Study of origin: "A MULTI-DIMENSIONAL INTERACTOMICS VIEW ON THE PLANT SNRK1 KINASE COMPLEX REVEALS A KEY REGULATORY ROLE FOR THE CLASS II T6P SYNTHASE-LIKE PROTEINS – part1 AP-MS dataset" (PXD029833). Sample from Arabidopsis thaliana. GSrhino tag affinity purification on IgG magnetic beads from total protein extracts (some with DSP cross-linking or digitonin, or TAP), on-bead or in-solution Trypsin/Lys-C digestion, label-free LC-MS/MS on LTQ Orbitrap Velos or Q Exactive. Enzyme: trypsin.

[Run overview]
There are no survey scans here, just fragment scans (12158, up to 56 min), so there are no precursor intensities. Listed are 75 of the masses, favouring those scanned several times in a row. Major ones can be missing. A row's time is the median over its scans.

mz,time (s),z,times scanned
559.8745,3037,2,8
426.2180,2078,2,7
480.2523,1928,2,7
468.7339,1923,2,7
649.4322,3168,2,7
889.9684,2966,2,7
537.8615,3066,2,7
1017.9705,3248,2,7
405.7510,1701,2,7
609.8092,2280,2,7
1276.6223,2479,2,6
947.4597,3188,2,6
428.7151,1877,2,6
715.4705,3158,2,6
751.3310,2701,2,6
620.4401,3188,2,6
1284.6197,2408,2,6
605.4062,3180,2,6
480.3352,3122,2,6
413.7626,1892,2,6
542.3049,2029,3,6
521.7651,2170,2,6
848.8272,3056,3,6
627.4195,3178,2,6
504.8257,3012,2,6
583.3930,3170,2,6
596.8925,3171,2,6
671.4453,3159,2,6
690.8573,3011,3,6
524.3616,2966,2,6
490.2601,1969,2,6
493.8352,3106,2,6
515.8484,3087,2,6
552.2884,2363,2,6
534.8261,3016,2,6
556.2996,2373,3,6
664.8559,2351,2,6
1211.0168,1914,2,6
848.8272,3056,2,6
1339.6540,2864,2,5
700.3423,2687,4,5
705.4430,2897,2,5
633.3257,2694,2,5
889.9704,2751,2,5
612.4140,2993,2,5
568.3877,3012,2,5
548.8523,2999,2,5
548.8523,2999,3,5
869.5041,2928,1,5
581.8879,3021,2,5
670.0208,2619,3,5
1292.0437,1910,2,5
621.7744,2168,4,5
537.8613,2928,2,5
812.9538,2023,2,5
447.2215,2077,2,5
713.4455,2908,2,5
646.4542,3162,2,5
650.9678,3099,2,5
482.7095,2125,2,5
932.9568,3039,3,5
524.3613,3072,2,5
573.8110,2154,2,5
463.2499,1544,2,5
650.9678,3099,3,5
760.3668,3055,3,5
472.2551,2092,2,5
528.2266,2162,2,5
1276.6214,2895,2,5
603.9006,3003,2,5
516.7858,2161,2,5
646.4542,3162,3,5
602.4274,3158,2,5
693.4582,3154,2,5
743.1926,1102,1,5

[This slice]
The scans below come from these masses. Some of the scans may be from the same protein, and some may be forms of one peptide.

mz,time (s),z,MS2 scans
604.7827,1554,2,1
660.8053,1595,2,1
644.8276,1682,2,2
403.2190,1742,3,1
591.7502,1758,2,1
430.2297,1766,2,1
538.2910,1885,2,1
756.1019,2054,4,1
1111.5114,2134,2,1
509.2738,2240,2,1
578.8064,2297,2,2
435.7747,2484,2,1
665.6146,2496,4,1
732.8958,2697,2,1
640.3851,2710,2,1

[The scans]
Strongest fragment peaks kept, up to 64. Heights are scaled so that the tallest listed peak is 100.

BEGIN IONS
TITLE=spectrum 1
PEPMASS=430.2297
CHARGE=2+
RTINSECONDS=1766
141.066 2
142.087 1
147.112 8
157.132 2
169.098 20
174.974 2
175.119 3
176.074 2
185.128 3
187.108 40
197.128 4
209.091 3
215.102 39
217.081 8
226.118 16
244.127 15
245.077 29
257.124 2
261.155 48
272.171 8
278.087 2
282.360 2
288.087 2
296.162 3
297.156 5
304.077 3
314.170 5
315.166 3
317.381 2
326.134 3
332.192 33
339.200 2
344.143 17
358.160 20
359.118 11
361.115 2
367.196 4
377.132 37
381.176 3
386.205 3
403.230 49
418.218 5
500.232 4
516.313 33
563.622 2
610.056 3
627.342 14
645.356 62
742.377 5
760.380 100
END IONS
Assignments: y_1 = 147.112; y_2 = 261.155; y_3 = 332.192; y_4 = 403.230; y_5 = 516.313; y_6 = 645.356; y_7 = 760.380; b_2 = 215.102; b_3 = 344.143; y_2-NH3 = 244.127; y_3-NH3 = 315.166; y_4-NH3 = 386.205; y_6-H2O = 627.342; y_7-H2O = 742.377; b_3-H2O = 326.134; a_2 = 187.108; internal-LA-CO = 157.132; internal-LA = 185.128; internal-DE-CO = 217.081; internal-DE = 245.077; internal-AAN = 257.124; internal-ELA = 314.170; internal-DEL = 358.160
Sequence: VDELAANK (99%)

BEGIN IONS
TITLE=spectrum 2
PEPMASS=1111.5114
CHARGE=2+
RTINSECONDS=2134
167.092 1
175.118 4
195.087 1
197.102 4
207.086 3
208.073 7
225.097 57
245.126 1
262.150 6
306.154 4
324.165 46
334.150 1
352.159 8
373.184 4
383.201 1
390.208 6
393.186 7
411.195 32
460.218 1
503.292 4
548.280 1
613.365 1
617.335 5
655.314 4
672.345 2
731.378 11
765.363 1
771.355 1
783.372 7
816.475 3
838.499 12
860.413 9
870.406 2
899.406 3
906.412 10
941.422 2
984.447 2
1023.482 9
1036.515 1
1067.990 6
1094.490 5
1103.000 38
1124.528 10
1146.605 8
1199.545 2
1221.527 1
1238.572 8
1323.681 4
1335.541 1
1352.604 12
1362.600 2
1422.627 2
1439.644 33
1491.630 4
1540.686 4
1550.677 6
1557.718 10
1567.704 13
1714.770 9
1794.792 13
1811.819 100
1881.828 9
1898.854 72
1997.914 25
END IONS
Assignments: y_1 = 175.118; y_2 = 262.150; y_3 = 390.208; y_4 = 503.292; y_5 = 617.335; y_6 = 731.378; y_7 = 860.413; y_8 = 1023.482; y_9 = 1124.528; y_10 = 1238.572; y_11 = 1352.604; y_12 = 1439.644; y_13 = 1567.704; y_14 = 1714.770; y_15 = 1811.819; y_15++ = 906.412; y_16 = 1898.854; y_17 = 1997.914; y_18++ = 1067.990; b_2 = 225.097; b_3 = 324.165; b_4 = 411.195; b_6 = 655.314; b_7 = 783.372; b_8 = 870.406; b_9 = 984.447; b_11 = 1199.545; b_12 = 1362.600; b_13 = 1491.630; y_2-NH3 = 245.126; y_3-NH3 = 373.184; y_10-NH3 = 1221.527; y_12-NH3 = 1422.627; y_13-NH3 = 1550.677; y_15-NH3 = 1794.792; y_16-NH3 = 1881.828; y_16-NH3++ = 941.422; b_2-H2O = 207.086; b_3-H2O = 306.154; b_4-H2O = 393.186; b_7-H2O = 765.363; a_2 = 197.102; a_4 = 383.201; prec-NH3++ = 1103.000; internal-SPFQ = 460.218
Sequence: SHVSPFQSNNTYENNLQSR (99%)

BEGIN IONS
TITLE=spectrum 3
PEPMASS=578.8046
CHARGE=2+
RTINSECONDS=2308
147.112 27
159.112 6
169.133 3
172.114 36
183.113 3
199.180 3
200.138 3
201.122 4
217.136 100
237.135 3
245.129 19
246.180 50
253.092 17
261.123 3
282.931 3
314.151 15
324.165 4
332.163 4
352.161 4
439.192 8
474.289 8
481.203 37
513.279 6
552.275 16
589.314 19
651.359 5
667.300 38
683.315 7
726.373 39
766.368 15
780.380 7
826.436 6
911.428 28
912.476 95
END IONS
Assignments: y_1 = 147.112; y_2 = 246.180; y_4 = 474.289; y_5 = 589.314; y_6 = 726.373; y_8 = 912.476; y_9++ = 513.279; b_2 = 245.129; b_3 = 332.163; b_6 = 683.315; b_8 = 911.428; b_3-H2O = 314.151; a_2 = 217.136; internal-IS-H2O = 183.113; internal-IS = 201.122; internal-VH = 237.135; internal-HD = 253.092; internal-SVH = 324.165; internal-VHD = 352.161; internal-SVHD = 439.192; internal-HDLD = 481.203
Sequence: MISVHDLDVK (99%)

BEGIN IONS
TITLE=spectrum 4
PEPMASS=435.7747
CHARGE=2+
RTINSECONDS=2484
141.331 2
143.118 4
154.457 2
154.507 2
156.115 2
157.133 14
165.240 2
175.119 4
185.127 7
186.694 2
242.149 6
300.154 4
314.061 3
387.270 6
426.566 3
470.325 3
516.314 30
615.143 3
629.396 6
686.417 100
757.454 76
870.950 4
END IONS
Assignments: y_1 = 175.119; y_3 = 387.270; y_4 = 516.314; y_5 = 629.396; y_6 = 686.417; y_7 = 757.454; b_2 = 185.127; b_3 = 242.149; a_2 = 157.133; internal-GLE = 300.154
Sequence: IAGLEVLR (99%)

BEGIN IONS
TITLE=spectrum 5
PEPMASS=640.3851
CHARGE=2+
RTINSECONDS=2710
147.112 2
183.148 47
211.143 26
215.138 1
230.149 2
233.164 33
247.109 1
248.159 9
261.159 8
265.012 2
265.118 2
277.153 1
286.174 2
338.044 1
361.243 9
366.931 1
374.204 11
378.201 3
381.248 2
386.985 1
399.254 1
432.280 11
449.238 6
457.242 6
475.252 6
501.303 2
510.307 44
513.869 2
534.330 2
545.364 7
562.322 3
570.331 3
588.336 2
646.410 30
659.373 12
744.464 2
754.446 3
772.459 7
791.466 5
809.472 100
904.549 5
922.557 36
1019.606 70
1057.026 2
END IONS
Assignments: y_1 = 147.112; y_2 = 248.159; y_3 = 361.243; y_4 = 432.280; y_5 = 545.364; y_6 = 646.410; y_7 = 809.472; y_8 = 922.557; y_9 = 1019.606; y_9++ = 510.307; b_2 = 261.159; y_2-H2O = 230.149; y_7-H2O = 791.466; y_8-H2O = 904.549; y_9-H2O++ = 501.303; a_2 = 233.164; internal-PL-CO = 183.148; internal-PL = 211.143; internal-TL = 215.138; internal-YT-H2O = 247.109; internal-YT = 265.118; internal-LY = 277.153; internal-TLA = 286.174; internal-PLY = 374.204; internal-LYT = 378.201; internal-YTLA = 449.238; internal-PLYT = 475.252; internal-PLYTL = 588.336; internal-PLYTLA = 659.373
Sequence: LFPLYTLALTK (99%)

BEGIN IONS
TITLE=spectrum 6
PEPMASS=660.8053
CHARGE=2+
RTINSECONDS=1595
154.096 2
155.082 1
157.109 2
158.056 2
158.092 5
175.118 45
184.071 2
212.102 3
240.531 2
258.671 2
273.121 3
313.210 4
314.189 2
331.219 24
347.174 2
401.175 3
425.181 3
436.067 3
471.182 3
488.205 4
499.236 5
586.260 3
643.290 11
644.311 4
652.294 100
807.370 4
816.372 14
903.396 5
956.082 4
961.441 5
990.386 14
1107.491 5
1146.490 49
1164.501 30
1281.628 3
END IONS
Assignments: y_1 = 175.118; y_13 = 1164.501; b_7 = 499.236; b_10 = 816.372; b_11 = 903.396; b_13 = 1146.490; y_1-H2O = 157.109; y_1-NH3 = 158.092; y_2-NH3 = 273.121; y_3-NH3 = 401.175; y_4-NH3 = 488.205; prec-NH3++ = 652.294; internal-GP = 155.082; internal-GGP = 212.102
Sequence: RGGGGGGPGYSQDR (90%)

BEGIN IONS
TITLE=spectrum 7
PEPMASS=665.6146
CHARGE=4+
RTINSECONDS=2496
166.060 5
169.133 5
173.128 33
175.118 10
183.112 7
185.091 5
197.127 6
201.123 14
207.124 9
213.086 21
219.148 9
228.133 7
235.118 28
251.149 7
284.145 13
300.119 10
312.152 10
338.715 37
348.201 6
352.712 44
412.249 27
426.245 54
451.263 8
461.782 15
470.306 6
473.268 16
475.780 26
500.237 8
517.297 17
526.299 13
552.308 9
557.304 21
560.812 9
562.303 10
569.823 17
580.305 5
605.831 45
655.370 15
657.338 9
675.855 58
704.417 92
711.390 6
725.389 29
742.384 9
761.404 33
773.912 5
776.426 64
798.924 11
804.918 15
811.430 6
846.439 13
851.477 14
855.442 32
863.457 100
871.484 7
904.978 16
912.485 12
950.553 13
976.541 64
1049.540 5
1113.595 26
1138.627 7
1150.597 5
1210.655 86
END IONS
Assignments: y_1 = 175.118; y_3 = 451.263; y_4 = 580.305; y_6 = 776.426; y_7 = 863.457; y_8 = 976.541; y_9 = 1113.595; y_9++ = 557.304; y_10 = 1210.655; y_10++ = 605.831; y_11++ = 655.370; y_13++ = 761.404; y_14++ = 804.918; y_15++ = 855.442; y_16++ = 904.978; b_2 = 201.123; b_4 = 470.306; b_6 = 704.417; b_6++ = 352.712; b_7 = 851.477; b_7++ = 426.245; b_8 = 950.553; b_8++ = 475.780; b_9++ = 526.299; b_10 = 1138.627; b_10++ = 569.823; b_12++ = 675.855; b_13++ = 725.389; b_14++ = 773.912; y_4-H2O = 562.303; y_7-NH3 = 846.439; b_2-H2O = 183.112; b_9-H2O++ = 517.297; b_10-H2O++ = 560.812; a_2 = 173.128; internal-VP-CO = 169.133; internal-SP = 185.091; internal-VP = 197.127; internal-PH-CO = 207.124; internal-PD = 213.086; internal-PH = 235.118; internal-HL = 251.149; internal-SPD = 300.119; internal-PDV = 312.152; internal-PHL = 348.201
Sequence: SLVR[Methyl]PHFVTSPDVPHLSPVEIYR (85%)

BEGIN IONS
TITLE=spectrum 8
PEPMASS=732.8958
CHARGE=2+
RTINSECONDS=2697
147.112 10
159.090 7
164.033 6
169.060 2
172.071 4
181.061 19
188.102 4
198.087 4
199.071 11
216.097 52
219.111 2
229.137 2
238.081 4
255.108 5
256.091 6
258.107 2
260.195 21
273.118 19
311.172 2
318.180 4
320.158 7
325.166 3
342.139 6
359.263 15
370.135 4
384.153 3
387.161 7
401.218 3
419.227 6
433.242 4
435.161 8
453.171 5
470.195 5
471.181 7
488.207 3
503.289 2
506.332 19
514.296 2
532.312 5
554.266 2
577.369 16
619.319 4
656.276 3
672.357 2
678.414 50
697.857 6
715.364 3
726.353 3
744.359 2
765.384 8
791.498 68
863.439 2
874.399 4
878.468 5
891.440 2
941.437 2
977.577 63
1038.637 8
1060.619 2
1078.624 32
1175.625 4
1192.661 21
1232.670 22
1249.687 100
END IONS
Assignments: none
Sequence: not identified

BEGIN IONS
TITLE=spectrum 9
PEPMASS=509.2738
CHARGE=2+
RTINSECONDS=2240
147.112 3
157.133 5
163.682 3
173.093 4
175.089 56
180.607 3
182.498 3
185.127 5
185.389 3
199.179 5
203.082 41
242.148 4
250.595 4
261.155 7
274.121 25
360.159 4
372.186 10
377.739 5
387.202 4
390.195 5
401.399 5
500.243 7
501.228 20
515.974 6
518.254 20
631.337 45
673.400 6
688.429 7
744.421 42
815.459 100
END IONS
Assignments: y_1 = 147.112; y_2 = 261.155; y_3 = 390.195; y_4 = 518.254; y_5 = 631.337; y_6 = 744.421; y_7 = 815.459; b_2 = 203.082; b_3 = 274.121; b_4 = 387.202; y_3-H2O = 372.186; y_4-H2O = 500.243; y_4-NH3 = 501.228; a_2 = 175.089; internal-AL-CO = 157.133; internal-AL = 185.127; internal-LQ = 242.148
Sequence: AMALLQENK (99%)

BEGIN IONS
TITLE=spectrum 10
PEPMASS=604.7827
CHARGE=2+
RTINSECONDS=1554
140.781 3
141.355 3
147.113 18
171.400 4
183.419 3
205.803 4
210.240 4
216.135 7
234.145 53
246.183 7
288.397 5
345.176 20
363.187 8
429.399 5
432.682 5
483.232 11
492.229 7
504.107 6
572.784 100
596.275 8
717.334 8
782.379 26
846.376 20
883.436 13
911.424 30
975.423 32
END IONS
Assignments: y_1 = 147.113; y_2 = 234.145; y_3 = 363.187; y_4 = 492.229; b_6 = 717.334; b_7 = 846.376; b_8 = 975.423; y_2-H2O = 216.135; y_3-H2O = 345.176; b_4-CH4SO = 483.232; b_7-CH4SO = 782.379; b_8-CH4SO = 911.424; prec-CH4SO++ = 572.784
Sequence: RM[Oxidation]NEVAEESK (90%)

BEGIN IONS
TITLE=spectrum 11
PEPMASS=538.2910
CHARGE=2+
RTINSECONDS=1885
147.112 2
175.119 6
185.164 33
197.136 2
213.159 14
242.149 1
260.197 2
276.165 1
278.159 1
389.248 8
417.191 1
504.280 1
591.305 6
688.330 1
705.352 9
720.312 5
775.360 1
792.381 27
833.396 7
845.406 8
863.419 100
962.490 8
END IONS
Assignments: y_1 = 175.119; y_2 = 276.165; y_3 = 389.248; y_4 = 504.280; y_5 = 591.305; y_6 = 705.352; y_7 = 792.381; y_8 = 863.419; y_9 = 962.490; b_2 = 213.159; y_6-NH3 = 688.330; y_7-NH3 = 775.360; y_8-H2O = 845.406; a_2 = 185.164
Sequence: LVASNSDITR (99%)

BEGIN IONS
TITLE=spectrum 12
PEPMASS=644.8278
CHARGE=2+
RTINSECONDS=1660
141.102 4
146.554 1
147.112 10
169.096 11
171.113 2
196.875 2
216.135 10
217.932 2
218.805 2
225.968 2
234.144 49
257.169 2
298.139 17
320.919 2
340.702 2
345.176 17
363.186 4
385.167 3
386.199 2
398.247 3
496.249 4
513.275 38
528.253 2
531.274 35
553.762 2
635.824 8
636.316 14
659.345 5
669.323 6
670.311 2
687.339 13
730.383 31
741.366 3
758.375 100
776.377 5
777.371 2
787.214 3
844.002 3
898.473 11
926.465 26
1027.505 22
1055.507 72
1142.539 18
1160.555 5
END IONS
Assignments: y_1 = 147.112; y_2 = 234.144; y_3 = 363.186; y_5 = 531.274; y_7++ = 345.176; y_8 = 776.377; b_4 = 398.247; b_5 = 513.275; b_7 = 687.339; b_8 = 758.375; b_10 = 926.465; b_11 = 1055.507; b_11++ = 528.253; b_12 = 1142.539; y_2-H2O = 216.135; b_5-NH3 = 496.249; b_7-H2O = 669.323; b_7-NH3 = 670.311; a_3 = 257.169; a_7 = 659.345; a_8 = 730.383; a_10 = 898.473; a_11 = 1027.505; prec-H2O++ = 635.824; prec-NH3++ = 636.316; internal-AP-CO = 141.102; internal-AP = 169.096; internal-PAE = 298.139; internal-PAES = 385.167
Sequence: RGAIDSSAPAESK (99%)

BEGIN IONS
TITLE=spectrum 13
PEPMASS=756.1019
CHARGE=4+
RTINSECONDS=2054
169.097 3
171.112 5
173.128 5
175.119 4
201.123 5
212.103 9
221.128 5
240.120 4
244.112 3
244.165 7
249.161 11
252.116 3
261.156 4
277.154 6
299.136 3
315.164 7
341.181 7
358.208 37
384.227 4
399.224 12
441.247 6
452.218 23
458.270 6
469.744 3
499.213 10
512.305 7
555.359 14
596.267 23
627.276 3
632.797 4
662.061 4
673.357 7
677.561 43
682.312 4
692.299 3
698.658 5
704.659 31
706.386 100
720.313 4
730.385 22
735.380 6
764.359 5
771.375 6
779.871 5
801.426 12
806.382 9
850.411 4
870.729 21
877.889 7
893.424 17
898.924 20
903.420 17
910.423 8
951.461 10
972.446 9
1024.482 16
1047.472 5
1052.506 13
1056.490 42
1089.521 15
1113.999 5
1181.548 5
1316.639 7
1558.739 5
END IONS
Assignments: y_2 = 261.156; y_3 = 358.208; y_6 = 673.357; y_7 = 730.385; y_8 = 801.426; y_9++ = 469.744; y_13 = 1316.639; y_16++ = 806.382; y_18++ = 898.924; y_19++ = 972.446; y_21++ = 1056.490; y_21+++ = 704.659; y_22++ = 1113.999; y_26+++ = 870.729; b_2 = 201.123; b_4 = 315.164; b_10 = 910.423; y_3-NH3 = 341.181; y_21-CH4SO++ = 1024.482; y_21-H2O++ = 1047.472; a_2 = 173.128; internal-GGP = 212.103; internal-SGGP = 299.136; internal-PTNAD = 499.213; internal-PPTNAD = 596.267
Sequence: ISGGPPTNADPAM[Oxidation]GQTGHGTYGHAGPAFPNK (99%)

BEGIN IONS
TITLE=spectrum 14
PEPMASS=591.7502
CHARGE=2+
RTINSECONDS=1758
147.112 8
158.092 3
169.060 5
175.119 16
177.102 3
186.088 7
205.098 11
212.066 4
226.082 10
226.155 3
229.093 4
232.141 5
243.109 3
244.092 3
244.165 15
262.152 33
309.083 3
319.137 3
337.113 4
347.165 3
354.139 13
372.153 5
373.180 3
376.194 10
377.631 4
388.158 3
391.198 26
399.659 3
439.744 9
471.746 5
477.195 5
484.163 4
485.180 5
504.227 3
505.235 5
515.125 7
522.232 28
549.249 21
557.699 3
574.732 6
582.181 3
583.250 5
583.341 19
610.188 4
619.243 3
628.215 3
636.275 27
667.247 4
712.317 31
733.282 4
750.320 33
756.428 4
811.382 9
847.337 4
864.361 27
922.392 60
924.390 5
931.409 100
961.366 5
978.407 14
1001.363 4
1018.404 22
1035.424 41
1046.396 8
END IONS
Assignments: y_1 = 175.119; y_2 = 262.152; y_3 = 391.198; y_4 = 522.232; y_5 = 636.275; y_6 = 750.320; y_7 = 864.361; y_8 = 978.407; y_9 = 1035.424; b_2 = 205.098; b_3 = 319.137; y_1-NH3 = 158.092; y_3-H2O = 373.180; y_4-H2O = 504.227; y_5-NH3 = 619.243; y_6-NH3 = 733.282; y_7-NH3 = 847.337; y_8-NH3 = 961.366; y_9-NH3 = 1018.404; a_2 = 177.102; internal-NN = 229.093
Sequence: FGNNNNMESR (99%)

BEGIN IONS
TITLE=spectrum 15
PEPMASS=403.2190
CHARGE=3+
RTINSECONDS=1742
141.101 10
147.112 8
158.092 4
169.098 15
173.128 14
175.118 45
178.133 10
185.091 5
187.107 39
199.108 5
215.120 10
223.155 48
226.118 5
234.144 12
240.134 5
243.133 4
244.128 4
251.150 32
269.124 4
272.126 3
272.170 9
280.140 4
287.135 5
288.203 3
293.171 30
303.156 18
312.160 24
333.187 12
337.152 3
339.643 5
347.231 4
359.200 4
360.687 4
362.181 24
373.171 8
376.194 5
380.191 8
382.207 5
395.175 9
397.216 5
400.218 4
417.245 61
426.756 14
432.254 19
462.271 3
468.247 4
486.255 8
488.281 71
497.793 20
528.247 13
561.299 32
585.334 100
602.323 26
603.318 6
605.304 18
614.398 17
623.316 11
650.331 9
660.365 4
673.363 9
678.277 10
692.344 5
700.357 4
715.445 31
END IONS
Assignments: y_1 = 175.118; y_3 = 417.245; y_4 = 488.281; y_5 = 585.334; y_5++ = 293.171; y_6 = 700.357; b_2 = 251.150; b_3 = 380.191; b_5 = 623.316; b_5++ = 312.160; b_6++ = 360.687; y_1-NH3 = 158.092; y_2-NH3 = 287.135; y_3-NH3 = 400.218; b_3-H2O = 362.181; b_5-H2O = 605.304; b_5-H2O++ = 303.156; a_2 = 223.155; prec-H2O+++ = 397.216; internal-PA-CO = 141.101; internal-PA = 169.098; internal-IE = 243.133; internal-KD = 244.128; internal-EKD = 373.171; internal-IEKD = 486.255
Sequence: HIEKDPALER (99%)

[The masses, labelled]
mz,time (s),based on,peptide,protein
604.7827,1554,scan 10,RM[Oxidation]NEVAEESK,HSP70-7
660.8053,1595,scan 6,RGGGGGGPGYSQDR,RH40
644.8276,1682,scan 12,RGAIDSSAPAESK,Uncharacterized protein T12C14_230 (Q9LZN7)
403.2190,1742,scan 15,HIEKDPALER,CLPC2 (or a close relative)
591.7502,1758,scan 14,FGNNNNMESR,RH40
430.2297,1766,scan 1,VDELAANK,RH40
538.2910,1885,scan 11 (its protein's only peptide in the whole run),LVASNSDITR,hypothetical protein (A0A384KE42) (rests on one peptide)
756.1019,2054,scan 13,ISGGPPTNADPAM[Oxidation]GQTGHGTYGHAGPAFPNK,RH40
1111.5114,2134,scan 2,SHVSPFQSNNTYENNLQSR,RH40
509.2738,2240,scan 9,AMALLQENK,DNA/RNA-binding protein Alba-like domain-containing protein (A0A654EDD5)
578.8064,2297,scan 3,MISVHDLDVK,SEC24C
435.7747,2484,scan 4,IAGLEVLR,HSP70-7 (or a close relative)
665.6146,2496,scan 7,SLVR[Methyl]PHFVTSPDVPHLSPVEIYR,RH40
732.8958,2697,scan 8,not assigned,-
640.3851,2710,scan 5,LFPLYTLALTK,SEC24C

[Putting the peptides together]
- Scans 1, 2, 6, 7, 13 and 14: 6 peptides of DEAD-box ATP-dependent RNA helicase 40 (RH40, Q9SQV1). These scans cover residues 315-333, 365-418, 645-652, 815-828 and 921-930 of its 1088 residues.
- Scans 3 and 5: 2 peptides of Protein transport protein SEC24 C (SEC24C, Q9M081). These scans cover residues 890-900 and 936-945 of its 1080 residues.
- Scans 4 and 10: 2 peptides of Heat shock 70 kDa protein 7, chloroplastic (HSP70-7, Q9LTX9). These scans cover residues 152-161 and 236-243 of its 718 residues. 1 of the peptides could also come from a close relative.